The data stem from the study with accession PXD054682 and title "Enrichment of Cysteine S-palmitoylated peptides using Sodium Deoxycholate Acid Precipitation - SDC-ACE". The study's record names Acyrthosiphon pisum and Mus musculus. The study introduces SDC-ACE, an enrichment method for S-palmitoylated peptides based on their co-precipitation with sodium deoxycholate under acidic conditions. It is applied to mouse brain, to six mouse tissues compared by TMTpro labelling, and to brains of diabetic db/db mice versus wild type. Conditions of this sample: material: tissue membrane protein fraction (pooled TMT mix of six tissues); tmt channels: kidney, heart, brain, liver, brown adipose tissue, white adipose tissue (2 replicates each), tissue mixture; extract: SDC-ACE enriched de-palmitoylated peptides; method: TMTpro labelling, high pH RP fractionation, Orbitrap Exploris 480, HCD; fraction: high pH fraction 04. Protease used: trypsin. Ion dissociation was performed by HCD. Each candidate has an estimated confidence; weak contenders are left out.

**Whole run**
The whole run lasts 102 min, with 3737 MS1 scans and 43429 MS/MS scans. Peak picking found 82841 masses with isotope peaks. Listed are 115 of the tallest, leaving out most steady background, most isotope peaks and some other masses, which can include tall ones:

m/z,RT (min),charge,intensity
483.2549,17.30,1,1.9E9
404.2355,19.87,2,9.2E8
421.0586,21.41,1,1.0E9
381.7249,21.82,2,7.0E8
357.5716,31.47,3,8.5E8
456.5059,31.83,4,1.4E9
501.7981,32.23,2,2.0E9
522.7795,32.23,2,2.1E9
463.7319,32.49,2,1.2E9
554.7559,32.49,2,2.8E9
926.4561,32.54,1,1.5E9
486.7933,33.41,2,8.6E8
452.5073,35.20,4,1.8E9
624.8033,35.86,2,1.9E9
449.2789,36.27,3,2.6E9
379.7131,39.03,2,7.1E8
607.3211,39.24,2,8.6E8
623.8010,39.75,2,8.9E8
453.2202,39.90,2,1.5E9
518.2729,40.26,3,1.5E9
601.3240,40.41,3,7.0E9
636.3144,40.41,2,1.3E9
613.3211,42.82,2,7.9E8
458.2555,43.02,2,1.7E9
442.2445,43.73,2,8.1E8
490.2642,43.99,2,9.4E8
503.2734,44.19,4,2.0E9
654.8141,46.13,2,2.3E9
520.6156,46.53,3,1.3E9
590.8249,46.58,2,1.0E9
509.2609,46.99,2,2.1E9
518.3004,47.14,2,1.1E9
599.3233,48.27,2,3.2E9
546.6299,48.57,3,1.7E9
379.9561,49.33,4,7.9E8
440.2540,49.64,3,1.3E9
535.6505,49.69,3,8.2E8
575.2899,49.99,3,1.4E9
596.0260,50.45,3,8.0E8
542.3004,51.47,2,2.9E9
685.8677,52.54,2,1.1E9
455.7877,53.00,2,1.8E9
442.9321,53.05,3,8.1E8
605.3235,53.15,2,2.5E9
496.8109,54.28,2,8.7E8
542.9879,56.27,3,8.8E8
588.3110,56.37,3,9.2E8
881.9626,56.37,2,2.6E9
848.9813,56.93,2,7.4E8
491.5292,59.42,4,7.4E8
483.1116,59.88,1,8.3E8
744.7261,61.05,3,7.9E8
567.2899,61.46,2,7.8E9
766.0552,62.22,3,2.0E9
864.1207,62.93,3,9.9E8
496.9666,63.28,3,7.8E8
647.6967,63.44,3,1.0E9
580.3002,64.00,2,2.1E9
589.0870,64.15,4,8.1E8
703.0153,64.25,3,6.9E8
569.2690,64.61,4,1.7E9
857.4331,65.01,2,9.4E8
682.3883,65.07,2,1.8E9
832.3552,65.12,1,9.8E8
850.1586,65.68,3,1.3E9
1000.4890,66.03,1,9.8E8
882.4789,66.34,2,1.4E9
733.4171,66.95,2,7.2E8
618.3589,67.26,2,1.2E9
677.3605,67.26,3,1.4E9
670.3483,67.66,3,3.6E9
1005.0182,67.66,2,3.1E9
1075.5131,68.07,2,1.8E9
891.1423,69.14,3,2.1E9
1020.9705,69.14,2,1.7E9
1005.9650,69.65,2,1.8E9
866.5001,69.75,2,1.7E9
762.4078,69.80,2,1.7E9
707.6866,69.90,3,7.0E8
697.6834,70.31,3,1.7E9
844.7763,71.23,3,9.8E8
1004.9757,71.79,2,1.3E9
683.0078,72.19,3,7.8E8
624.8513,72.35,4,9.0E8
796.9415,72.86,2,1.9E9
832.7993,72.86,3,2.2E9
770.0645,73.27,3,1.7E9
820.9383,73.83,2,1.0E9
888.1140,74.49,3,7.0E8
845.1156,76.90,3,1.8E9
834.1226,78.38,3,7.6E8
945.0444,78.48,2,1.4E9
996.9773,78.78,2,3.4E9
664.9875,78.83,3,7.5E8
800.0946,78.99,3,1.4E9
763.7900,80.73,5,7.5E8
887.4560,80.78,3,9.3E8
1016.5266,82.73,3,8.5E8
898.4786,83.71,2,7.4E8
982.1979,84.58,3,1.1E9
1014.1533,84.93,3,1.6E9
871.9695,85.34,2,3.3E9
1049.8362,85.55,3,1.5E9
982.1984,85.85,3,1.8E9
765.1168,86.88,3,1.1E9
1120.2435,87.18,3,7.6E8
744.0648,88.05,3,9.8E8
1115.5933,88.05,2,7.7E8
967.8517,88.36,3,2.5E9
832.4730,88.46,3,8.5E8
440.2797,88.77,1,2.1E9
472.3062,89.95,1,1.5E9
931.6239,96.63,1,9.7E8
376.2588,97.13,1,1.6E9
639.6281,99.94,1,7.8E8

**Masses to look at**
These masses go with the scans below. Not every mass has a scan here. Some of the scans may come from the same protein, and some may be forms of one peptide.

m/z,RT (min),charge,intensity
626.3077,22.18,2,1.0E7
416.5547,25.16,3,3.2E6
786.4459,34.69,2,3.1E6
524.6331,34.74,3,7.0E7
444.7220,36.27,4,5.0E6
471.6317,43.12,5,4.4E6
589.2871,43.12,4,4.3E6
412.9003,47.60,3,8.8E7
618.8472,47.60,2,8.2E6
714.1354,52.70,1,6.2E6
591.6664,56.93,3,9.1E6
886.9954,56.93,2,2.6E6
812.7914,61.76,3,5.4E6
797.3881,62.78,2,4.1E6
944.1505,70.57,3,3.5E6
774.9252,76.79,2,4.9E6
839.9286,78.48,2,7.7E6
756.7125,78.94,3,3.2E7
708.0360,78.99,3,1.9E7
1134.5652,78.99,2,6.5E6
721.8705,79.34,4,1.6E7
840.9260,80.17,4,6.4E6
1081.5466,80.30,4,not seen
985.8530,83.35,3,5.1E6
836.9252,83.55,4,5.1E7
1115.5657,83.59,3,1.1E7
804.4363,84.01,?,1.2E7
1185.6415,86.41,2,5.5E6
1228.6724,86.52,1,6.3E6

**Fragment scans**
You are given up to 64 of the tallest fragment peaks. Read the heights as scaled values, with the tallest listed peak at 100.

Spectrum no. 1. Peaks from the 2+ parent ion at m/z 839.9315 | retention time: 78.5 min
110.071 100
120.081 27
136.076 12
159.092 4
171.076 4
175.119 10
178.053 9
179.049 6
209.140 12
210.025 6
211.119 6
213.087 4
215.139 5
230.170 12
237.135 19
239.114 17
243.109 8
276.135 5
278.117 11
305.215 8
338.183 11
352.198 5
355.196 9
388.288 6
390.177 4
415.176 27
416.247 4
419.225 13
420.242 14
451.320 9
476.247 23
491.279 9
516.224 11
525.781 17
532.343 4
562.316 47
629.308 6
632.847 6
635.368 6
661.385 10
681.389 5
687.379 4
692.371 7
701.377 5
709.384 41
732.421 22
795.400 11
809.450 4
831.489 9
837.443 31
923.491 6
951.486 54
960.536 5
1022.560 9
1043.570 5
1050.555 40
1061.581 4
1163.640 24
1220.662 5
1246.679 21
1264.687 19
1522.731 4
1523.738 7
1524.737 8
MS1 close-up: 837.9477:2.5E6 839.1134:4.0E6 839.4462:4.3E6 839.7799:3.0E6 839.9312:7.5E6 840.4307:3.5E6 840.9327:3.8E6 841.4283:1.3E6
Best candidate: [+304.2071]-DAAFQNVLTHVC[+57.0215] 99%
Protein: Outer mitochondrial transmembrane helix translocase (Atad1, Q9D5T0)
Identified fragments: {"Imm-H": 110.071, "Imm-F": 120.081, "y1": 179.049, "int(HV-CO)": 209.140, "int(TH-CO)": 211.119, "int(LT)": 215.139, "int(HV)": 237.135, "int(TH)": 239.114, "int(QN)": 243.109, "int(FQ)": 276.135, "y2": 278.117, "cleaved tag": 305.215, "int(THV)": 338.183, "int(LTH)": 352.198, "int(FQN)": 390.177, "y3": 415.176, "b1": 420.242, "b2": 491.279, "y4": 516.224, "b3": 562.316, "y5": 629.308, "a4": 681.389, "b10-H2O++": 692.371, "b10++": 701.377, "b4": 709.384, "a5": 809.450, "b5": 837.443, "a6": 923.491, "b6": 951.486, "a7": 1022.560, "b7": 1050.555, "b8": 1163.640, "b9-H2O": 1246.679, "b9": 1264.687}

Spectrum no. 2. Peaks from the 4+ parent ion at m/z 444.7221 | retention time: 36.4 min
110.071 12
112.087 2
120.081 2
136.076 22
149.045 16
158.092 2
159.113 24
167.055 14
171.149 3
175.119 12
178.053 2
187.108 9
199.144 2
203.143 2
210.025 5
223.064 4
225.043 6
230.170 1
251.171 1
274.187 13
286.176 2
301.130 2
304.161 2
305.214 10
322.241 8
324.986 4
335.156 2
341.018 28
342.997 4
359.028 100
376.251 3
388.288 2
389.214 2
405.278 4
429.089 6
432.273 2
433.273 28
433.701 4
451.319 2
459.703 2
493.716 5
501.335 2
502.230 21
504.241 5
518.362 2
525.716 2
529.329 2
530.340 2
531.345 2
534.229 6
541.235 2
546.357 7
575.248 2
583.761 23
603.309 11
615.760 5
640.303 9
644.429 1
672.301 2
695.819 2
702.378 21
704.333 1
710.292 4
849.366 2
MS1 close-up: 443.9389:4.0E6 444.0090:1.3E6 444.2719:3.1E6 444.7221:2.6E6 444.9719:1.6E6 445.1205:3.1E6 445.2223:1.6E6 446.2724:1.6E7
Best candidate: [+304.2071]-QIYHRYC[+57.0215]M[+15.9949]ER 99%
Protein: Glycogen [starch] synthase, liver (Gys2, Q8VCB3) (or a close relative)
Identified fragments: {"Imm-H": 110.071, "Imm-R-NH3": 112.087, "Imm-Y": 136.076, "y1-NH3": 158.092, "y1": 175.119, "y2": 304.161, "cleaved tag": 305.214, "a1": 405.278, "b1": 433.273, "y7-CH4SO++": 502.230, "a2": 518.362, "y7-NH3++": 525.716, "b2-NH3": 529.329, "y7++": 534.229, "b2": 546.357, "y8-CH4SO++": 583.761, "y8++": 615.760, "y9-CH4SO++": 640.303, "y9++": 672.301, "y5-CH4SO": 710.292}

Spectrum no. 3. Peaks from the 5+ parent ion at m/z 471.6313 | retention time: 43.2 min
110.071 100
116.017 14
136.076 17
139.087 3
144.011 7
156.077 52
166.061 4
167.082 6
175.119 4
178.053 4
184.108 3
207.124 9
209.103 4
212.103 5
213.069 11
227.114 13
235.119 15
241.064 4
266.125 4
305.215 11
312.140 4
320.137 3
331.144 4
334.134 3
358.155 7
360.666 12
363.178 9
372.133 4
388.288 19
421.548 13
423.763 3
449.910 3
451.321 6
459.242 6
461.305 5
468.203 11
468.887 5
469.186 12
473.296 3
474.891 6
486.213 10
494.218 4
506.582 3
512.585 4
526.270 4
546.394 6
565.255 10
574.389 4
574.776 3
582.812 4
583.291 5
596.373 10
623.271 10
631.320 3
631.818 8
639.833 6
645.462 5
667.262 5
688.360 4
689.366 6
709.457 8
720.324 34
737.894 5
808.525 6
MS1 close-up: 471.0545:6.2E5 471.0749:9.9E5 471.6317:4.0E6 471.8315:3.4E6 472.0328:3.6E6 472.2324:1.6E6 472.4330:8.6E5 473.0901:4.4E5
Best candidate: C[+57.0215]PNC[+57.0215]GTHYK[+304.2071]LVPHQMAH 99%
Protein: Cytochrome c oxidase subunit 5B, mitochondrial (Cox5b, P19536)
Identified fragments: {"Imm-H": 110.071, "Imm-Y": 136.076, "y1": 156.077, "int(PN-CO)": 184.108, "int(PH-CO)": 207.124, "y2-H2O": 209.103, "int(PN)": 212.103, "y2": 227.114, "int(PH)": 235.119, "int(HQ)": 266.125, "cleaved tag": 305.215, "y5++": 312.140, "int(QMA)": 331.144, "y3": 358.155, "y6++": 360.666, "int(PHQ)": 363.178, "b3": 372.133, "y4-H2O": 468.203, "y4-NH3": 469.186, "b9+++": 474.891, "y4": 486.213, "int(PHQM)": 494.218, "b10+++": 512.585, "int(K[+304.2071]L)": 546.394, "int(PHQMA)": 565.255, "int(YK[+304.2071])": 596.373, "y5": 623.271, "int(K[+304.2071]LV)": 645.462, "int(PNC[+57.0215]GTH)": 667.262, "int(YK[+304.2071]L)": 709.457, "y6": 720.324, "int(YK[+304.2071]LV)": 808.525}

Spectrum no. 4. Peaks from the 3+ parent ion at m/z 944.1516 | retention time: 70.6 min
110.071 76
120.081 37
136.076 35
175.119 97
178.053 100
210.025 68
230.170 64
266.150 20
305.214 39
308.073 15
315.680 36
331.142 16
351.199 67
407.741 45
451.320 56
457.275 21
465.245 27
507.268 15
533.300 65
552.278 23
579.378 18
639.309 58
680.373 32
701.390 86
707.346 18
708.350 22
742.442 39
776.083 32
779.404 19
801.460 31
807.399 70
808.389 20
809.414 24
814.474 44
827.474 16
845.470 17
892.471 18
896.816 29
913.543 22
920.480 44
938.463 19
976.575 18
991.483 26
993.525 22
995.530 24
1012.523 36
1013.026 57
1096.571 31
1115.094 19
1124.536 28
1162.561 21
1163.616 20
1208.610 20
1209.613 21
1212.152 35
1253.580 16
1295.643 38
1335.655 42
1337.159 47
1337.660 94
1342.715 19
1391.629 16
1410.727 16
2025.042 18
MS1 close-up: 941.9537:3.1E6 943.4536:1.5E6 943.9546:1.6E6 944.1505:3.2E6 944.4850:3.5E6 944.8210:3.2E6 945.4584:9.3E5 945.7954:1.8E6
Best candidate: [+304.2071]-C[+57.0215]SSPAPSPGK[+304.2071]EWEEYTQIR 99%
Protein: Actin-histidine N-methyltransferase (Setd3, Q91WC0)
Identified fragments: {"Imm-Y": 136.076, "y1": 175.119, "int(PAP)": 266.150, "cleaved tag": 305.214, "b1": 465.245, "b2": 552.278, "b3": 639.309, "y5": 680.373, "a5": 779.404, "b5": 807.399, "y6": 809.414, "y12++": 920.480, "y7": 938.463, "b7": 991.483, "y14++": 1012.523, "y14++ M+1": 1013.026, "y16++": 1096.571, "y8": 1124.536, "y9": 1253.580}

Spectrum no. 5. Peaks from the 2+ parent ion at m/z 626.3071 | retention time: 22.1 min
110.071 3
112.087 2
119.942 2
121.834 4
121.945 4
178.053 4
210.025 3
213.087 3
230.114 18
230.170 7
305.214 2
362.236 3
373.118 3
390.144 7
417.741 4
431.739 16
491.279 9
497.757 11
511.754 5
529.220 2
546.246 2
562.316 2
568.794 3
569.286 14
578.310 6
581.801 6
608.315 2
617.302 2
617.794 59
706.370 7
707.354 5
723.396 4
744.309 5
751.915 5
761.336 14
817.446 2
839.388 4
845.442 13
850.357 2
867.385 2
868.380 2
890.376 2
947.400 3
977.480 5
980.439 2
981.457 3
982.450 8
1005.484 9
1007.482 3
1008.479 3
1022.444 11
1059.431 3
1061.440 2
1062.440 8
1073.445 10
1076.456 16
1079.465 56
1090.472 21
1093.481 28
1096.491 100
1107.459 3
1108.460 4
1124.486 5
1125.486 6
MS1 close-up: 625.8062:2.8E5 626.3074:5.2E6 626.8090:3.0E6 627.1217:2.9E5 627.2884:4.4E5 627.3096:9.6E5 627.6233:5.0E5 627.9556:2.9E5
Best candidate: [+304.2071]-GESQRC[+57.0215]PN 99%
Protein: Cytochrome c oxidase subunit 5B, mitochondrial (Cox5b, P19536)
Identified fragments: {"Imm-R-NH3": 112.087, "y2-NH3": 213.087, "y2": 230.114, "cleaved tag": 305.214, "b1": 362.236, "y3-NH3": 373.118, "y3": 390.144, "b5++": 431.739, "b2": 491.279, "b6++": 511.754, "y4-NH3": 529.220, "y4": 546.246, "b3": 578.310, "parent-H2O++": 617.302, "parent-NH3++": 617.794, "b4": 706.370, "y6-NH3": 744.309, "y6": 761.336, "b5-NH3": 845.442, "y7": 890.376, "b6-NH3": 1005.484}

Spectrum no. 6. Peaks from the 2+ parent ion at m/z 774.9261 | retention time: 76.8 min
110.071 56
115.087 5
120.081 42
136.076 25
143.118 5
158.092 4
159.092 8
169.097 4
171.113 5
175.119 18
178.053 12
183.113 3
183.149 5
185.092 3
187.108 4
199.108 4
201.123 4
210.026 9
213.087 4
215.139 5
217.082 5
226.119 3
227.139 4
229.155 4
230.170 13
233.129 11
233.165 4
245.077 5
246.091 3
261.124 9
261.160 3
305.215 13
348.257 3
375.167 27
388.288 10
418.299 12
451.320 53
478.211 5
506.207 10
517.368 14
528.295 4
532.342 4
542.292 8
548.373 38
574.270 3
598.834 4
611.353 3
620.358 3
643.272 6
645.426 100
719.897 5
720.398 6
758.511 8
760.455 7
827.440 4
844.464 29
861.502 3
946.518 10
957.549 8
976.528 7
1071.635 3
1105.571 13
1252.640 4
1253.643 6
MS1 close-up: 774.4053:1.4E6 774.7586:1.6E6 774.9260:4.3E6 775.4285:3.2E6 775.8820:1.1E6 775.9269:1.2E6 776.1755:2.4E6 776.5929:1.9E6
Best candidate: GLDPYNMLPPK[+304.2071] 99%
Protein: Cytochrome c oxidase subunit 5B, mitochondrial (Cox5b, P19536)
Identified fragments: {"Imm-Y": 136.076, "a2": 143.118, "b2": 171.113, "cleaved tag": 305.215, "int(PYN)": 375.167, "y1": 451.320, "int(PYNM)": 506.207, "y2": 548.373, "b6-NH3": 643.272, "y3": 645.426, "y4": 758.511}

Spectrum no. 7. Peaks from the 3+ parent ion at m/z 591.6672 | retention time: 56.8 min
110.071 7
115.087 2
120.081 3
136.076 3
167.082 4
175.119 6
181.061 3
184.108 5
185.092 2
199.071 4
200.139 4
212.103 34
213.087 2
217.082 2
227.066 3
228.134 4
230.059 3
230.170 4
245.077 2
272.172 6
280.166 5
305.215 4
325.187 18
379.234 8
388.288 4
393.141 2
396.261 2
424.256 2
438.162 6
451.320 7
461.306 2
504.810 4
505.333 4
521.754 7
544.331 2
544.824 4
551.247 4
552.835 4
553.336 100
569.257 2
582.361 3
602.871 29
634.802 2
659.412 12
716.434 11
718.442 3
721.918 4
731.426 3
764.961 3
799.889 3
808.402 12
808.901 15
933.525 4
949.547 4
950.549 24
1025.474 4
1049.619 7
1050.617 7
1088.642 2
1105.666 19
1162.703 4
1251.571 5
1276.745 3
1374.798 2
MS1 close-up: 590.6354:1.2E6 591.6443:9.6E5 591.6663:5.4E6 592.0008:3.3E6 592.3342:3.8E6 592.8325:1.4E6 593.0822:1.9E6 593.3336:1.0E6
Best candidate: EDPNLVPSISNK[+304.2071]R 99%
Protein: Cytochrome c oxidase subunit 5B, mitochondrial (Cox5b, P19536)
Identified fragments: {"int(PS-H2O)": 167.082, "y1": 175.119, "int(PN-CO)": 184.108, "int(PS)": 185.092, "int(NL-CO)": 200.139, "int(PN)": 212.103, "int(DP)": 213.087, "a2": 217.082, "b2-H2O": 227.066, "int(NL)": 228.134, "b2": 245.077, "cleaved tag": 305.215, "int(PNL)": 325.187, "int(PNLV)": 424.256, "b4-H2O": 438.162, "y6++": 504.810, "y7-H2O++": 544.331, "y7-NH3++": 544.824, "b5-H2O": 551.247, "y7++": 553.336, "b5": 569.257, "y8++": 602.871, "y9++": 659.412, "y10++": 716.434, "y11++": 764.961, "y7-NH3": 1088.642, "y7": 1105.666}

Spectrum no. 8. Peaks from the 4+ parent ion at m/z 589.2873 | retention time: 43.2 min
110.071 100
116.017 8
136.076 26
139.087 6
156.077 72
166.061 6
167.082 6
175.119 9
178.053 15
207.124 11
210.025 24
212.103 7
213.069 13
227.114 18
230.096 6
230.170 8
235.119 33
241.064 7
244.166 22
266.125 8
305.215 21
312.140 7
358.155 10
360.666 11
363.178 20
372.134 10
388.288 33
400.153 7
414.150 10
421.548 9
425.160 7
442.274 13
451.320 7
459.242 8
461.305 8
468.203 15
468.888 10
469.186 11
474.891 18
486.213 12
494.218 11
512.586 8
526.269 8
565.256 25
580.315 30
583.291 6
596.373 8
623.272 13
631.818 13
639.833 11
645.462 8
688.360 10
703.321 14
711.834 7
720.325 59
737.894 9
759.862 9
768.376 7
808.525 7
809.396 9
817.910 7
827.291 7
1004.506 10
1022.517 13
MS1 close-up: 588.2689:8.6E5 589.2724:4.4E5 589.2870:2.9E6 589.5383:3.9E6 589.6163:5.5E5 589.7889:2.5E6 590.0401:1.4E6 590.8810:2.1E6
The same neutral mass as scan 3, in a different charge state and at about the same time. Shared peaks include that scan's y1, y2, y3, y4, y5, y5++, y6 and y6++.
Best candidate: C[+57.0215]PNC[+57.0215]GTHYK[+304.2071]LVPHQMAH 99%
Protein: Cytochrome c oxidase subunit 5B, mitochondrial (Cox5b, P19536)
Identified fragments: {"Imm-H": 110.071, "Imm-Y": 136.076, "y1": 156.077, "int(PH-CO)": 207.124, "int(PN)": 212.103, "y2": 227.114, "a2": 230.096, "int(PH)": 235.119, "int(HQ)": 266.125, "cleaved tag": 305.215, "y5++": 312.140, "y3": 358.155, "y6++": 360.666, "int(PHQ)": 363.178, "b3": 372.134, "b7++": 414.150, "y4-H2O": 468.203, "y4-NH3": 469.186, "b9+++": 474.891, "y4": 486.213, "int(PHQM)": 494.218, "b10+++": 512.586, "int(PHQMA)": 565.256, "int(YK[+304.2071])": 596.373, "y5": 623.272, "int(K[+304.2071]LV)": 645.462, "b9-NH3++": 703.321, "b9++": 711.834, "y6": 720.325, "b10-NH3++": 759.862, "b10++": 768.376, "int(YK[+304.2071]LV)": 808.525, "b11-NH3++": 809.396, "b11++": 817.910, "b7": 827.291}

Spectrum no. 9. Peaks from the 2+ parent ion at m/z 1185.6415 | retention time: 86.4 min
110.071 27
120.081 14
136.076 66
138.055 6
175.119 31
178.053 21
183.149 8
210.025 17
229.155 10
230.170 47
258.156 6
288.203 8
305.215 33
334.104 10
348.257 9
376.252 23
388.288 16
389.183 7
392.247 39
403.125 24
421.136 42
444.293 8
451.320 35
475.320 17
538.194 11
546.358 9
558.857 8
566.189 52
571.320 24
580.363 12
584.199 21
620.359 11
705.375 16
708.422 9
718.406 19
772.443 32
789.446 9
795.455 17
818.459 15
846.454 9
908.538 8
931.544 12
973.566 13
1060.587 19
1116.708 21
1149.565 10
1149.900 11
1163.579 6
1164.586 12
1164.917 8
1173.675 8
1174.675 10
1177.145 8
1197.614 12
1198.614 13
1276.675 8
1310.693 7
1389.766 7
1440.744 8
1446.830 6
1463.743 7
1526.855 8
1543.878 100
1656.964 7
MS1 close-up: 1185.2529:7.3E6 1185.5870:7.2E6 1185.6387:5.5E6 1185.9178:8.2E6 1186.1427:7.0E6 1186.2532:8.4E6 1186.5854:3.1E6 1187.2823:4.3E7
Best candidate: [+304.2071]-SPSELLEIC[+57.0215]ELSQEK[+304.2071] 99%
Protein: N-lysine methyltransferase SMYD2 (Smyd2, Q8R5A0)
Identified fragments: {"cleaved tag": 305.215, "b1": 392.247, "y1": 451.320, "y2": 580.363, "b4": 705.375, "y3": 708.422, "y4": 795.455, "b5": 818.459, "y5": 908.538, "b6": 931.544, "b7": 1060.587, "b8": 1173.675, "b8 M+1": 1174.675, "y7": 1197.614, "y7 M+1": 1198.614, "y8": 1310.693}

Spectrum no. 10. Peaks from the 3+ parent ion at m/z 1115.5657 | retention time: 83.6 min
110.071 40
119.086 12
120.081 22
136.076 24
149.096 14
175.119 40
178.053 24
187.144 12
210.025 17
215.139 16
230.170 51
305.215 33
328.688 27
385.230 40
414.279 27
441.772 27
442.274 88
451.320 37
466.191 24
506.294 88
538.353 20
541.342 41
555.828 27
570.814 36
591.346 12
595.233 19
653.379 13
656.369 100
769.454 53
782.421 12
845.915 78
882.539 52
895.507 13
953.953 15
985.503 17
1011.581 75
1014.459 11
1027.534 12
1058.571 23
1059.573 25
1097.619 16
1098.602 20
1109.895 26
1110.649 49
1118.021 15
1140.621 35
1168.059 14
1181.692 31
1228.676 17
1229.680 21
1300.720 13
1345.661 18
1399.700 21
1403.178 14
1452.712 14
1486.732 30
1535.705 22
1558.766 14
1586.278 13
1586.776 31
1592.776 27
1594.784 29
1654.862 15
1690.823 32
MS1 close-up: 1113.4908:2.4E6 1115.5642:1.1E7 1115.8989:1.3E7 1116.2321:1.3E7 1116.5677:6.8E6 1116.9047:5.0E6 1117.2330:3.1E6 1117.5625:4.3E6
Best candidate: [+304.2071]-HVDLLEVAQETDGFSGSDLK[+304.2071]EMC[+57.0215]R 99%
Protein: Outer mitochondrial transmembrane helix translocase (Atad1, Q9D5T0)
Identified fragments: {"Imm-H": 110.071, "Imm-F": 120.081, "y1": 175.119, "cleaved tag": 305.215, "b3++": 328.688, "b4++": 385.230, "a1": 414.279, "b5++": 441.772, "b1": 442.274, "y3": 466.191, "b6++": 506.294, "b2": 541.342, "b7++": 555.828, "y6++": 570.814, "b8++": 591.346, "y4": 595.233, "b3": 656.369, "b4": 769.454, "y12++": 845.915, "b5": 882.539, "y14++": 953.953, "b6": 1011.581, "y5": 1027.534, "parent-NH3+++": 1109.895, "b7": 1110.649, "y17++": 1118.021, "y6": 1140.621, "b8": 1181.692, "y9": 1399.700, "y10": 1486.732, "b12": 1654.862, "y12": 1690.823}

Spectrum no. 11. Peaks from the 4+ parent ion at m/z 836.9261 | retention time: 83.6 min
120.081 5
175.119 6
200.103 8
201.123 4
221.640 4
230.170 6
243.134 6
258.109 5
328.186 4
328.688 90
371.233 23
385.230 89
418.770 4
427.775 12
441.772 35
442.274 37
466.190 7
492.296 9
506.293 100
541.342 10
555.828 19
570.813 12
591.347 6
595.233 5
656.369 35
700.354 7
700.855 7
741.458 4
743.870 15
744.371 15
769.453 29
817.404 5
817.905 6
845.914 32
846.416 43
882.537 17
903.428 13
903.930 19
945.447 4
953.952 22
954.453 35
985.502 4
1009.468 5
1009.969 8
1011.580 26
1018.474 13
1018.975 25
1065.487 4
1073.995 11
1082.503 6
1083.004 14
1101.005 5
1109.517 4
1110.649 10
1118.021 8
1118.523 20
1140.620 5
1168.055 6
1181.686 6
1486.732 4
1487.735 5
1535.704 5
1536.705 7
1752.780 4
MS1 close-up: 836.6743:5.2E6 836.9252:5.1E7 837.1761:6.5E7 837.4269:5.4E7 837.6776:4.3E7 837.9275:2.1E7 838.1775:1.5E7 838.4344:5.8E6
Same neutral mass as scan 10, at another charge and at about the same time. Shared peaks include that scan's y3, y4, y6, y6++, y10, y12++, y14++ and y17++.
Best candidate: [+304.2071]-HVDLLEVAQETDGFSGSDLK[+304.2071]EMC[+57.0215]R 99%
Protein: Outer mitochondrial transmembrane helix translocase (Atad1, Q9D5T0)
Identified fragments: {"Imm-F": 120.081, "y1": 175.119, "int(AQ)": 200.103, "b1++": 221.640, "int(LE)": 243.134, "int(QE)": 258.109, "int(VDL)": 328.186, "b3++": 328.688, "b4++": 385.230, "b5++": 441.772, "b1": 442.274, "y3": 466.190, "b6++": 506.293, "b2": 541.342, "b7++": 555.828, "y6++": 570.813, "b8++": 591.347, "y4": 595.233, "b3": 656.369, "y9++": 700.354, "y9++ M+1": 700.855, "a4": 741.458, "y10++": 743.870, "y10++ M+1": 744.371, "b4": 769.453, "y11++": 817.404, "y11++ M+1": 817.905, "y12++": 845.914, "y12++ M+1": 846.416, "b5": 882.537, "y13++": 903.428, "y13++ M+1": 903.930, "y14-NH3++": 945.447, "y14++": 953.952, "y14++ M+1": 954.453, "y15-H2O++": 1009.468, "y15-NH3++": 1009.969, "b6": 1011.580, "y15++": 1018.474, "y15++ M+1": 1018.975, "y16-NH3++": 1073.995, "y16++": 1082.503, "y16++ M+1": 1083.004, "y17-NH3++": 1109.517, "b7": 1110.649, "y17++": 1118.021, "y17++ M+1": 1118.523, "y6": 1140.620, "b8": 1181.686, "y10": 1486.732, "y10 M+1": 1487.735}

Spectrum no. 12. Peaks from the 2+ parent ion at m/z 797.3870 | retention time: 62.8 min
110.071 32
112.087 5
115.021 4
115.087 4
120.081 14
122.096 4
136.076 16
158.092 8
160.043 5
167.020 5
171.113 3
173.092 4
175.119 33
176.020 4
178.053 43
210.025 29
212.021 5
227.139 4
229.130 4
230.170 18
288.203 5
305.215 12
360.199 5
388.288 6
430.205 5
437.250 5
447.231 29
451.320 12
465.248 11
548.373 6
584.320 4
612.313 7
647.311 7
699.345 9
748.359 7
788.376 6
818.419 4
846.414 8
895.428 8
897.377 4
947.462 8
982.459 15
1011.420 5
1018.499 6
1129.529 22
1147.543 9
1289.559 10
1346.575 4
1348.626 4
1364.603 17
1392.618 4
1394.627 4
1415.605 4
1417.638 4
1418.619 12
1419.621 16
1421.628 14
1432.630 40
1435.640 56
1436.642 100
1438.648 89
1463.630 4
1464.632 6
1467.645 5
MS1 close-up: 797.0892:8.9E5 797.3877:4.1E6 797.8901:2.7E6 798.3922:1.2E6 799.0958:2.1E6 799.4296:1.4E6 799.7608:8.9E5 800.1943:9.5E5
Best candidate: [+304.2071]-C[+57.0215]FSFTAESGGAR 99%
Protein: Arf-GAP with Rho-GAP domain, ANK repeat and PH domain-containing protein 3 (Arap3, Q8R5G7)
Identified fragments: {"Imm-R-NH3": 112.087, "Imm-F": 120.081, "y1-NH3": 158.092, "y1": 175.119, "y2-NH3": 229.130, "cleaved tag": 305.215, "y4": 360.199, "y5-NH3": 430.205, "a1": 437.250, "y5": 447.231, "b1": 465.248, "a2": 584.320, "b2": 612.313, "y7": 647.311, "b3": 699.345, "y8": 748.359, "parent-H2O++": 788.376, "a4": 818.419, "b4": 846.414, "y9": 895.428, "b5": 947.462, "y10": 982.459, "b6": 1018.499, "y11": 1129.529, "b7": 1147.543, "b10": 1348.626}

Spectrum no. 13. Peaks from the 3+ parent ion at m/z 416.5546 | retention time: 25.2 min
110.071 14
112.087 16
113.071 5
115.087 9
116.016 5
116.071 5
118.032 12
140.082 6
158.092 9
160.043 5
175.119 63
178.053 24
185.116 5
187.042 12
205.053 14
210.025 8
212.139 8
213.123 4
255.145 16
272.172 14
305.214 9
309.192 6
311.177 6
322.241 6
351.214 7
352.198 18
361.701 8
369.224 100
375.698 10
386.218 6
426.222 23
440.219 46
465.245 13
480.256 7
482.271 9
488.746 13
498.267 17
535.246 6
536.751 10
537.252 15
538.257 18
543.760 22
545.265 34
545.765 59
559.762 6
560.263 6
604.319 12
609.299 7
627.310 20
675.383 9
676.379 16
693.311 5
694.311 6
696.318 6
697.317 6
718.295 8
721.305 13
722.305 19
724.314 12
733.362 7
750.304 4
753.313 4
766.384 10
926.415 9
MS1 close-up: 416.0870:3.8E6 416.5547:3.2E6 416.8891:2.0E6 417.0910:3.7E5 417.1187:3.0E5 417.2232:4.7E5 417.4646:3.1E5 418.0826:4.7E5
Best candidate: [+304.2071]-C[+57.0215]REEPPR 99%
Protein: Arf-GAP with Rho-GAP domain, ANK repeat and PH domain-containing protein 3 (Arap3, Q8R5G7)
Identified fragments: {"Imm-R-NH3": 112.087, "y1-NH3": 158.092, "y1": 175.119, "y3++": 185.116, "y2-NH3": 255.145, "y2": 272.172, "cleaved tag": 305.214, "b2++": 311.177, "y3-H2O": 351.214, "y3-NH3": 352.198, "y3": 369.224, "b3++": 375.698, "b4++": 440.219, "b1": 465.245, "y4-H2O": 480.256, "b5++": 488.746, "y4": 498.267, "b2-NH3": 604.319, "y5-H2O": 609.299, "y5": 627.310, "b3-NH3": 733.362, "y6-NH3": 766.384}

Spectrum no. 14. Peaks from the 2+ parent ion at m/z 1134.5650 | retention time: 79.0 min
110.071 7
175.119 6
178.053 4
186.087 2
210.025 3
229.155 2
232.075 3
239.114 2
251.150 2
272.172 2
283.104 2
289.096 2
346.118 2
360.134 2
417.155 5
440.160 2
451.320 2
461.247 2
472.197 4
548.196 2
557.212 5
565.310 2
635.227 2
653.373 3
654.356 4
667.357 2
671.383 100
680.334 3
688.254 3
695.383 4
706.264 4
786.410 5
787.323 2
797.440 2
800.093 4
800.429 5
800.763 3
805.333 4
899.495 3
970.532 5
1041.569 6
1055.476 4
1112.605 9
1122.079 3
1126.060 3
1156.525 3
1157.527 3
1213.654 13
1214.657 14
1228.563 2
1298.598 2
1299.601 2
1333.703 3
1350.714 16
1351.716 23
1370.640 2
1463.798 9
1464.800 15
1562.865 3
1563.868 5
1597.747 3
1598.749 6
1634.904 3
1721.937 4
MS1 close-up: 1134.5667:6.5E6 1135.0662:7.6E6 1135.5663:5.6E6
Best candidate: AC[+57.0215]QGMSAVIHTAAAIDPLGAASR 99%
Protein: NADPH-dependent 3-keto-steroid reductase Hsd3b4 (Hsd3b4, Q61767) (or a close relative)
Identified fragments: {"Imm-H": 110.071, "y1": 175.119, "int(QG)": 186.087, "b2": 232.075, "int(HT)": 239.114, "int(IH)": 251.150, "int(C[+57.0215]Q)": 289.096, "int(C[+57.0215]QG)": 346.118, "b3": 360.134, "b4": 417.155, "y5": 461.247, "b5": 548.196, "b6": 635.227, "y7-H2O": 653.373, "y7-NH3": 654.356, "y7": 671.383, "b7-H2O": 688.254, "b7": 706.264, "y8": 786.410, "b8-H2O": 787.323, "b8": 805.333, "y9": 899.495, "y10": 970.532, "y11": 1041.569, "b10": 1055.476, "y12": 1112.605, "parent-NH3++": 1126.060, "b11": 1156.525, "b11 M+1": 1157.527, "y13": 1213.654, "y13 M+1": 1214.657, "b13": 1298.598, "b13 M+1": 1299.601, "y14": 1350.714, "y14 M+1": 1351.716, "y15": 1463.798, "y15 M+1": 1464.800, "y16": 1562.865, "b16": 1597.747}

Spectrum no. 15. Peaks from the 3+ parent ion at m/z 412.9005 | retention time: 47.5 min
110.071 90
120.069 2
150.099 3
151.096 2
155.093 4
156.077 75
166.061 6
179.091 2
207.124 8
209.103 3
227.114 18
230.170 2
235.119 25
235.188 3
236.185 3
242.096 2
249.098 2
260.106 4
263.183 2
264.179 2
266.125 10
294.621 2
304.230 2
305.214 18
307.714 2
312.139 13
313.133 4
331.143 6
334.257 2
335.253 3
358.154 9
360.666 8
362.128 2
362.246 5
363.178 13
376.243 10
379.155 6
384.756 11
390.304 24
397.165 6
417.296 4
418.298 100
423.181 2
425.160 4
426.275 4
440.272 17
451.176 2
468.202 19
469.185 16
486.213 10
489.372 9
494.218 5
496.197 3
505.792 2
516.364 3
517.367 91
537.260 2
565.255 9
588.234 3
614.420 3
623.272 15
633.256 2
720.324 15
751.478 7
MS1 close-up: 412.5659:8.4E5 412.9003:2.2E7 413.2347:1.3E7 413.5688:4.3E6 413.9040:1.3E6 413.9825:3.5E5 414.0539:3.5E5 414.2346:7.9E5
Against scan 8, the neutral mass is about 1117.44 Da lighter. Shared peaks include that scan's y1, y2, y3, y4, y5, y5++, y6 and y6++.
Best candidate: [+304.2071]-LVPHQMAH 99%
Protein: Cytochrome c oxidase subunit 5B, mitochondrial (Cox5b, P19536)
Identified fragments: {"Imm-H": 110.071, "y1": 156.077, "int(PH-CO)": 207.124, "y2-H2O": 209.103, "y2": 227.114, "int(PH)": 235.119, "int(QM)": 260.106, "int(HQ)": 266.125, "cleaved tag": 305.214, "y5++": 312.139, "int(QMA)": 331.143, "y3": 358.154, "y6++": 360.666, "int(PHQ)": 363.178, "b4++": 376.243, "a1": 390.304, "int(HQM)": 397.165, "b1": 418.298, "b5++": 440.272, "y4-H2O": 468.202, "y4-NH3": 469.185, "y4": 486.213, "a2": 489.372, "int(PHQM)": 494.218, "b6++": 505.792, "b2": 517.367, "int(PHQMA)": 565.255, "b3": 614.420, "y5": 623.272, "y6": 720.324, "b4": 751.478}

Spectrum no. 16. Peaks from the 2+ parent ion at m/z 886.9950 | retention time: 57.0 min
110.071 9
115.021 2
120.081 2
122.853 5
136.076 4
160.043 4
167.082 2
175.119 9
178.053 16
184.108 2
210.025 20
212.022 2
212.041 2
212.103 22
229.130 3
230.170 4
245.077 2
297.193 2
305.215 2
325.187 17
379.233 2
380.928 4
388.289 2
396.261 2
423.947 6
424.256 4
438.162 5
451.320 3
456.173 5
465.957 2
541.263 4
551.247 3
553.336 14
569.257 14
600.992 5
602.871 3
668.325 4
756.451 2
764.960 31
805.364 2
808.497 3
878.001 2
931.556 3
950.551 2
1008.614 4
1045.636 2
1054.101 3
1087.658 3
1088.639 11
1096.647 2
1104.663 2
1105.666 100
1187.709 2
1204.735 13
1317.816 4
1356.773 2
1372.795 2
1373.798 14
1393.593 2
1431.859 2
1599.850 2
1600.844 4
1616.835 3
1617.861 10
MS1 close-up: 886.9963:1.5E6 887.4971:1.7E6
The same neutral mass as scan 7, in a different charge state and at about the same time. Recurring here: that scan's b2, b5, y1, y7, y7++, y8++ and y11++.
Best candidate: EDPNLVPSISNK[+304.2071]R 99%
Protein: Cytochrome c oxidase subunit 5B, mitochondrial (Cox5b, P19536)
Identified fragments: {"y1": 175.119, "int(PN-CO)": 184.108, "int(PN)": 212.103, "b2": 245.077, "cleaved tag": 305.215, "int(PNL)": 325.187, "int(PNLV)": 424.256, "b4-H2O": 438.162, "b4": 456.173, "a5": 541.263, "b5-H2O": 551.247, "y7++": 553.336, "b5": 569.257, "y8++": 602.871, "b6": 668.325, "y11-NH3++": 756.451, "y11++": 764.960, "y4": 808.497, "int(PSISNK[+304.2071])": 931.556, "y6": 1008.614, "y7-H2O": 1087.658, "y7-NH3": 1088.639, "y7": 1105.666, "y8-NH3": 1187.709, "y8": 1204.735, "y9": 1317.816, "y10": 1431.859}

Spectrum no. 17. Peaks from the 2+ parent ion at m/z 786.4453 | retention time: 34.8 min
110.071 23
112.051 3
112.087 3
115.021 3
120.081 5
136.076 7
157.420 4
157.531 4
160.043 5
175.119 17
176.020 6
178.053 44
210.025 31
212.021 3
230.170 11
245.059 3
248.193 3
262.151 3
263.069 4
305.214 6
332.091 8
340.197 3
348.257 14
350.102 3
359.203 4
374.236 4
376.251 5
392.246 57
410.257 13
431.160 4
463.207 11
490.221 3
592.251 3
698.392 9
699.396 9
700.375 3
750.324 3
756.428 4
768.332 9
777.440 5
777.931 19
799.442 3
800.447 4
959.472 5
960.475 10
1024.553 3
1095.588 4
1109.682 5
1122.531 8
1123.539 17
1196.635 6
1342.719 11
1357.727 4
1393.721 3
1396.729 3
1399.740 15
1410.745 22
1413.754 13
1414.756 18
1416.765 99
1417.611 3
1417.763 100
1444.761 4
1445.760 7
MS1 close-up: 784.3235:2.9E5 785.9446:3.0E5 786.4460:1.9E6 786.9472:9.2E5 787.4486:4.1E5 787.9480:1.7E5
Best candidate: [+304.2071]-ATAK[+304.2071]EAGC[+57.0215]R 90%
Protein: Outer mitochondrial transmembrane helix translocase (Atad1, Q9D5T0)
Identified fragments: {"Imm-R-NH3": 112.087, "y1": 175.119, "cleaved tag": 305.214, "a1": 348.257, "b1": 376.251, "y4": 463.207, "y5": 592.251, "parent-H2O++": 777.440, "parent-NH3++": 777.931, "y6": 1024.553, "y7": 1095.588, "b5": 1109.682, "y8": 1196.635}

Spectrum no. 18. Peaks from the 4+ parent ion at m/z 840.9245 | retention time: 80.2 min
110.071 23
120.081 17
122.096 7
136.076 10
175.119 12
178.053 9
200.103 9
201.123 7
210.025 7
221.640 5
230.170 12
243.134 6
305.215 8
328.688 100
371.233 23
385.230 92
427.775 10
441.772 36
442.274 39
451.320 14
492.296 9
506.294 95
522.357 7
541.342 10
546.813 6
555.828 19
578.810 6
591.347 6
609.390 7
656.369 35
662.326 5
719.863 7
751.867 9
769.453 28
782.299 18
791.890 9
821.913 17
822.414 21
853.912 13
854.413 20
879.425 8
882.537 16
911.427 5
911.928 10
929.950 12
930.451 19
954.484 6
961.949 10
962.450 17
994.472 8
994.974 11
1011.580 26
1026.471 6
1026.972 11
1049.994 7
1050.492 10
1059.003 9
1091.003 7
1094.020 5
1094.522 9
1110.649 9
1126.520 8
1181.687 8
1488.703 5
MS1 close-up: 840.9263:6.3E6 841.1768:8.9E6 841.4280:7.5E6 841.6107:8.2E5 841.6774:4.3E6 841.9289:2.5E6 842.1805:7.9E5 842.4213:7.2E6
Relative to scan 11, this peptide measures about 15.99 Da heavier. The peaks in common include that scan's b5++, b6, b6++, b7, b7++, b8, b8++ and y1. Moved by the same mass, divided by the ion's charge: scan 11's y6++ to 578.810, y10++ to 751.867, y12++ to 853.912, y13++ to 911.427, y14++ to 961.949.
Best candidate: [+304.2071]-HVDLLEVAQETDGFSGSDLK[+304.2071]EM[+15.9949]C[+57.0215]R 99%
Protein: Outer mitochondrial transmembrane helix translocase (Atad1, Q9D5T0)
Identified fragments: {"Imm-H": 110.071, "Imm-F": 120.081, "y1": 175.119, "int(AQ)": 200.103, "b1++": 221.640, "int(LE)": 243.134, "cleaved tag": 305.215, "b3++": 328.688, "b4++": 385.230, "b5++": 441.772, "b1": 442.274, "b6++": 506.294, "b2": 541.342, "y6-CH4SO++": 546.813, "b7++": 555.828, "y6++": 578.810, "b8++": 591.347, "b3": 656.369, "y10-CH4SO++": 719.863, "y10++": 751.867, "b4": 769.453, "y12-CH4SO++": 821.913, "y12-CH4SO++ M+1": 822.414, "y12++": 853.912, "y12++ M+1": 854.413, "y13-CH4SO++": 879.425, "b5": 882.537, "y13++": 911.427, "y13++ M+1": 911.928, "y14-CH4SO++": 929.950, "y14-CH4SO++ M+1": 930.451, "y14++": 961.949, "y14++ M+1": 962.450, "y15-CH4SO++": 994.472, "y15-CH4SO++ M+1": 994.974, "b6": 1011.580, "y15++": 1026.471, "y15++ M+1": 1026.972, "b18-NH3++": 1094.522, "b7": 1110.649, "b8": 1181.687}

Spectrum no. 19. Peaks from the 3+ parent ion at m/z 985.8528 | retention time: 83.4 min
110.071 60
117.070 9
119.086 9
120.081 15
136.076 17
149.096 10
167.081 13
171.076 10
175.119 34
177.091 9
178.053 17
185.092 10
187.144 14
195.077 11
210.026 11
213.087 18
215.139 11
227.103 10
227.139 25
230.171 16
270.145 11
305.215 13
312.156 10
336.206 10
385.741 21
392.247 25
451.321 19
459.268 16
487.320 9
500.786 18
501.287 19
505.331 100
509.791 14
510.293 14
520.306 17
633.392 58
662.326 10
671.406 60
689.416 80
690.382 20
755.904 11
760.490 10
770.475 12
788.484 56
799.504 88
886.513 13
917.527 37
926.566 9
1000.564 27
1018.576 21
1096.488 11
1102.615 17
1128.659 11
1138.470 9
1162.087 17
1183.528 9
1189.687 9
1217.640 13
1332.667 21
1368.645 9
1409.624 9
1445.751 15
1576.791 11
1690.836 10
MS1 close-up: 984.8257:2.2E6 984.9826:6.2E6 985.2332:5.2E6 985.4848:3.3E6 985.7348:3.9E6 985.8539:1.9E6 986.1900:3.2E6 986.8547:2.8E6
Best candidate: [+304.2071]-QSLPPVTTHNMIDDSTDPILSTIR 95%
Protein: Glycogen [starch] synthase, liver (Gys2, Q8VCB3)
Identified fragments: {"Imm-H": 110.071, "y1": 175.119, "cleaved tag": 305.215, "b2": 520.306, "b3": 633.392, "b10++": 690.382, "b11++": 755.904, "y7": 799.504, "b6": 926.566, "y10": 1102.615, "b8": 1128.659, "y21++": 1162.087, "y11": 1217.640, "y12": 1332.667, "y13": 1445.751, "y14": 1576.791, "y15": 1690.836}

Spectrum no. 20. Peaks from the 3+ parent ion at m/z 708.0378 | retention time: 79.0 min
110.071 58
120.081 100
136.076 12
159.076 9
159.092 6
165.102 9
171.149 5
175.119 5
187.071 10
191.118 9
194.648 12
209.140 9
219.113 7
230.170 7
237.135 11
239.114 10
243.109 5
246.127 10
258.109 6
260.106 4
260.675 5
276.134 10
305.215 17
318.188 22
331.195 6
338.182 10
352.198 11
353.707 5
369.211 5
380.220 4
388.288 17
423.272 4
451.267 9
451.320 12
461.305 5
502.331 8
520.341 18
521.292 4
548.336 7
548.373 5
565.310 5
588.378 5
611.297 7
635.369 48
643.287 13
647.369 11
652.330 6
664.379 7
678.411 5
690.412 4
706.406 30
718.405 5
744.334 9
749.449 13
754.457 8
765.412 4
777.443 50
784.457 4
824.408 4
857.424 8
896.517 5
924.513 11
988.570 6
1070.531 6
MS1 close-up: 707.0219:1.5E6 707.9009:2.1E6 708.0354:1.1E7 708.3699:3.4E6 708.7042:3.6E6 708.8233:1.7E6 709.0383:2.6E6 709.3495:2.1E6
Best candidate: SK[+304.2071]DAAFQNVLTHVC[+57.0215]LD 99%
Protein: Outer mitochondrial transmembrane helix translocase (Atad1, Q9D5T0)
Identified fragments: {"Imm-H": 110.071, "Imm-F": 120.081, "int(DA-CO)": 159.076, "int(DA)": 187.071, "int(AF-CO)": 191.118, "int(HV-CO)": 209.140, "int(AF)": 219.113, "int(HV)": 237.135, "int(TH)": 239.114, "int(QN)": 243.109, "int(DAA)": 258.109, "int(VC[+57.0215])": 260.106, "b2++": 260.675, "int(FQ)": 276.134, "cleaved tag": 305.215, "b3++": 318.188, "int(THV)": 338.182, "int(LTH)": 352.198, "b4++": 353.707, "b5-H2O++": 380.220, "int(VLTH)": 451.267, "b2-H2O": 502.331, "b2": 520.341, "int(K[+304.2071]D)": 548.336, "b3": 635.369, "y5": 643.287, "a4": 678.411, "int(K[+304.2071]DAA)": 690.412, "b4": 706.406, "y6": 744.334, "a5": 749.449, "b5": 777.443, "y7": 857.424, "a6": 896.517, "b6": 924.513, "y9": 1070.531}

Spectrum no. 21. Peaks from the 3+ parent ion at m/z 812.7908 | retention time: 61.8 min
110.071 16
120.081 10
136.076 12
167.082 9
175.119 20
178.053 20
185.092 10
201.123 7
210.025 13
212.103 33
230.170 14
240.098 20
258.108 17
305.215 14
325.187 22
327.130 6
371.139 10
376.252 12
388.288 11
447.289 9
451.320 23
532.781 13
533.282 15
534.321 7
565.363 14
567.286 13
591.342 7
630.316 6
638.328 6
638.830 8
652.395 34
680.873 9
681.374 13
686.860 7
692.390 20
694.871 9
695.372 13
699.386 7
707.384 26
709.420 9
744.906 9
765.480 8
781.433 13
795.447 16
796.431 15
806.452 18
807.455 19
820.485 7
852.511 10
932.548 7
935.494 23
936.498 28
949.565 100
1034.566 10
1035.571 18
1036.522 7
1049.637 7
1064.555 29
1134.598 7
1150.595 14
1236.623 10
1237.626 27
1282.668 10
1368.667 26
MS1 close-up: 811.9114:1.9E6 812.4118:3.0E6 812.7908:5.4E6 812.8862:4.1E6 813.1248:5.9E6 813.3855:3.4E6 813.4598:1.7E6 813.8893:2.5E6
Best candidate: AASGTK[+304.2071]EDPNLVPSISNK[+304.2071] 99%
Protein: Cytochrome c oxidase subunit 5B, mitochondrial (Cox5b, P19536)
Identified fragments: {"b3-H2O": 212.103, "cleaved tag": 305.215, "int(PNL)": 325.187, "int(DPN)": 327.130, "y1": 451.320, "b8++": 532.781, "b8++ M+1": 533.282, "y2": 565.363, "b10++": 638.328, "b10++ M+1": 638.830, "y3": 652.395, "b11++": 694.871, "b11++ M+1": 695.372, "y4": 765.480, "b6": 820.485, "y5": 852.511, "b16++": 936.498, "y6": 949.565, "b8": 1064.555}

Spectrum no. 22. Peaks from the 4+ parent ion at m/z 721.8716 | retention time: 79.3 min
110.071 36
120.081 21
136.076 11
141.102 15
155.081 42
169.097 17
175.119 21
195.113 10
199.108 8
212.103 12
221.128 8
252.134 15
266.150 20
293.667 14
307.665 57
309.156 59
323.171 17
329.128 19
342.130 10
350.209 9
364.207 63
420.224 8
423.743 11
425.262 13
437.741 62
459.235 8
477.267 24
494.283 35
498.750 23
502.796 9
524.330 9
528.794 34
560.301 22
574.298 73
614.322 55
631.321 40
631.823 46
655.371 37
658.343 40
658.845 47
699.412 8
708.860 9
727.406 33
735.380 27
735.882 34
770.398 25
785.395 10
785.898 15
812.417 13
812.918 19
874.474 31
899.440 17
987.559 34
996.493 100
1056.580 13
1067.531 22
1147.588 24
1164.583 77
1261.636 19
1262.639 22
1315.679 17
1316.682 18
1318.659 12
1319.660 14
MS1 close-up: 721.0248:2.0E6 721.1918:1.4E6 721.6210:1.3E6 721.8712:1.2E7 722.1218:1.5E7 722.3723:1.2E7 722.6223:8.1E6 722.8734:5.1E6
Best candidate: [+304.2071]-GDHLFLC[+57.0215]PAPGPGPPAPEDMVHLR 99%
Protein: Arf-GAP with Rho-GAP domain, ANK repeat and PH domain-containing protein 3 (Arap3, Q8R5G7)
Identified fragments: {"Imm-H": 110.071, "Imm-F": 120.081, "int(PA-CO)": 141.102, "int(PG)": 155.081, "int(PA)": 169.097, "y1": 175.119, "int(PP)": 195.113, "int(GPG)": 212.103, "int(PGP)": 252.134, "int(PAP)": 266.150, "b3++": 307.665, "int(PGPG)": 309.156, "int(PAPG)": 323.171, "int(C[+57.0215]PA)": 329.128, "int(PED)": 342.130, "b4++": 364.207, "int(PAPGP)": 420.224, "y3": 425.262, "b5++": 437.741, "b2": 477.267, "b6++": 494.283, "y8++": 498.750, "y4": 524.330, "b7++": 574.298, "b3": 614.322, "y11++": 631.321, "y11++ M+1": 631.823, "y5": 655.371, "b9++": 658.343, "b9++ M+1": 658.845, "a4": 699.412, "b4": 727.406, "b11++": 735.380, "b11++ M+1": 735.882, "y6": 770.398, "y15++": 785.395, "y15++ M+1": 785.898, "b13++": 812.417, "b13++ M+1": 812.918, "b5": 874.474, "y7": 899.440, "b6": 987.559, "y8": 996.493, "y9": 1067.531, "b7": 1147.588, "y10": 1164.583, "y11": 1261.636, "y11 M+1": 1262.639, "b9": 1315.679, "b9 M+1": 1316.682, "y12": 1318.659, "y12 M+1": 1319.660}

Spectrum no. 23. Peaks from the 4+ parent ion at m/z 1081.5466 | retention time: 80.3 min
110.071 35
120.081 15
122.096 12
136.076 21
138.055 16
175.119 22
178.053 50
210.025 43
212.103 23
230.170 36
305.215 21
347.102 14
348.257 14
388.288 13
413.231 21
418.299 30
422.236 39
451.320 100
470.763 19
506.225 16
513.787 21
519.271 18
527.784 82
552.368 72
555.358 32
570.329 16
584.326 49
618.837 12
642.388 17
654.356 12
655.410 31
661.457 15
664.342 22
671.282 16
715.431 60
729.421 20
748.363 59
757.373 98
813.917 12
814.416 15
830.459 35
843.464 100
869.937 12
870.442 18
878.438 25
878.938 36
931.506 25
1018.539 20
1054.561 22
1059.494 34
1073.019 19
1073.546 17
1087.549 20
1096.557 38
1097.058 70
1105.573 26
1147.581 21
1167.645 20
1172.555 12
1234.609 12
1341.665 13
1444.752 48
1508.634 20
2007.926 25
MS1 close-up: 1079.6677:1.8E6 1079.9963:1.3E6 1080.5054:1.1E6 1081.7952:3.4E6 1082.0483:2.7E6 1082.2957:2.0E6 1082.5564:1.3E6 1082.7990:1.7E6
Best candidate: [+304.2071]-LHSSNPNLC[+57.0215]ADIEFQTPPSHLTDPLESSTDYTK[+304.2071] 99%
Protein: Oxysterol-binding protein-related protein 6 (Osbpl6, Q8BXR9)
Identified fragments: {"Imm-H": 110.071, "Imm-F": 120.081, "Imm-Y": 136.076, "int(NP)": 212.103, "cleaved tag": 305.215, "int(C[+57.0215]AD)": 347.102, "b5-H2O++": 413.231, "b1": 418.299, "b5++": 422.236, "y1": 451.320, "b6++": 470.763, "int(EFQT)": 506.225, "b7-NH3++": 519.271, "b7++": 527.784, "y2": 552.368, "b2": 555.358, "b8++": 584.326, "b3": 642.388, "b9++": 664.342, "int(PNLC[+57.0215]AD)": 671.282, "y3": 715.431, "b4": 729.421, "b11-H2O++": 748.363, "b11++": 757.373, "b12++": 813.917, "b12++ M+1": 814.416, "y4": 830.459, "b5": 843.464, "b13++": 878.438, "y13-NH3++": 878.938, "y5": 931.506, "y6": 1018.539, "b7": 1054.561, "y17++": 1096.557, "y17++ M+1": 1097.058, "y7": 1105.573, "b8": 1167.645, "y8": 1234.609, "y10": 1444.752}

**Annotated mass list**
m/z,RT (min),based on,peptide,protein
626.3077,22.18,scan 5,[+304.2071]-GESQRC[+57.0215]PN,Cox5b
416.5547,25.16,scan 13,[+304.2071]-C[+57.0215]REEPPR,Arap3
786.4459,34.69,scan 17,[+304.2071]-ATAK[+304.2071]EAGC[+57.0215]R,Atad1
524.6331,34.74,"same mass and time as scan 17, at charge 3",[+304.2071]-ATAK[+304.2071]EAGC[+57.0215]R,Atad1
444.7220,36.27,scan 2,[+304.2071]-QIYHRYC[+57.0215]M[+15.9949]ER,Gys2 (or a close relative)
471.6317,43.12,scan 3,C[+57.0215]PNC[+57.0215]GTHYK[+304.2071]LVPHQMAH,Cox5b
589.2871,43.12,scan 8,C[+57.0215]PNC[+57.0215]GTHYK[+304.2071]LVPHQMAH,Cox5b
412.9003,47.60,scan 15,[+304.2071]-LVPHQMAH,Cox5b
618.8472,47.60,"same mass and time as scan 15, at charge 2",[+304.2071]-LVPHQMAH,Cox5b
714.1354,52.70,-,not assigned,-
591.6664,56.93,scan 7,EDPNLVPSISNK[+304.2071]R,Cox5b
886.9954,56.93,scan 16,EDPNLVPSISNK[+304.2071]R,Cox5b
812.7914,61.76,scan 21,AASGTK[+304.2071]EDPNLVPSISNK[+304.2071],Cox5b
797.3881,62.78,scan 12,[+304.2071]-C[+57.0215]FSFTAESGGAR,Arap3
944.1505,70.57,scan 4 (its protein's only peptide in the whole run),[+304.2071]-C[+57.0215]SSPAPSPGK[+304.2071]EWEEYTQIR,Setd3 (rests on one peptide)
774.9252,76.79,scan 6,GLDPYNMLPPK[+304.2071],Cox5b
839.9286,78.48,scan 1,[+304.2071]-DAAFQNVLTHVC[+57.0215],Atad1
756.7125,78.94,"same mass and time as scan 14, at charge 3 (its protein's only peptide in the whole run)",AC[+57.0215]QGMSAVIHTAAAIDPLGAASR,Hsd3b4 (or a close relative) (rests on one peptide)
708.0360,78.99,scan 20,SK[+304.2071]DAAFQNVLTHVC[+57.0215]LD,Atad1
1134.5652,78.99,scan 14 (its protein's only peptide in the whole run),AC[+57.0215]QGMSAVIHTAAAIDPLGAASR,Hsd3b4 (or a close relative) (rests on one peptide)
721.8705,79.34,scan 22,[+304.2071]-GDHLFLC[+57.0215]PAPGPGPPAPEDMVHLR,Arap3
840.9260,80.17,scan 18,[+304.2071]-HVDLLEVAQETDGFSGSDLK[+304.2071]EM[+15.9949]C[+57.0215]R,Atad1
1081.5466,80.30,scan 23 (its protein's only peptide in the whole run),[+304.2071]-LHSSNPNLC[+57.0215]ADIEFQTPPSHLTDPLESSTDYTK[+304.2071],Osbpl6 (rests on one peptide)
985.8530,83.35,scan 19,[+304.2071]-QSLPPVTTHNMIDDSTDPILSTIR,Gys2
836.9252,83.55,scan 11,[+304.2071]-HVDLLEVAQETDGFSGSDLK[+304.2071]EMC[+57.0215]R,Atad1
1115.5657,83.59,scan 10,[+304.2071]-HVDLLEVAQETDGFSGSDLK[+304.2071]EMC[+57.0215]R,Atad1
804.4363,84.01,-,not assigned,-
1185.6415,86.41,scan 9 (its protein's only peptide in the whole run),[+304.2071]-SPSELLEIC[+57.0215]ELSQEK[+304.2071],Smyd2 (rests on one peptide)
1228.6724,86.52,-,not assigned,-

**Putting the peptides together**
- Scans 1, 10, 11, 17, 18 and 20: 4 peptides of Outer mitochondrial transmembrane helix translocase (Atad1, Q9D5T0). These scans cover residues 145-153, 281-304 and 346-361 of its 361 residues.
- Scans 2 and 19: 2 peptides of Glycogen [starch] synthase, liver (Gys2, Q8VCB3). These scans cover residues 237-246 and 438-461 of its 704 residues. 1 of the peptides could also come from a close relative.
- Scans 3, 5, 6, 7, 8, 15, 16 and 21: 6 peptides of Cytochrome c oxidase subunit 5B, mitochondrial (Cox5b, P19536). These scans cover residues 57-86 and 107-128 of its 128 residues.
- Scans 12, 13 and 22: 3 peptides of Arf-GAP with Rho-GAP domain, ANK repeat and PH domain-containing protein 3 (Arap3, Q8R5G7). These scans cover residues 455-466, 825-848 and 1228-1234 of its 1538 residues.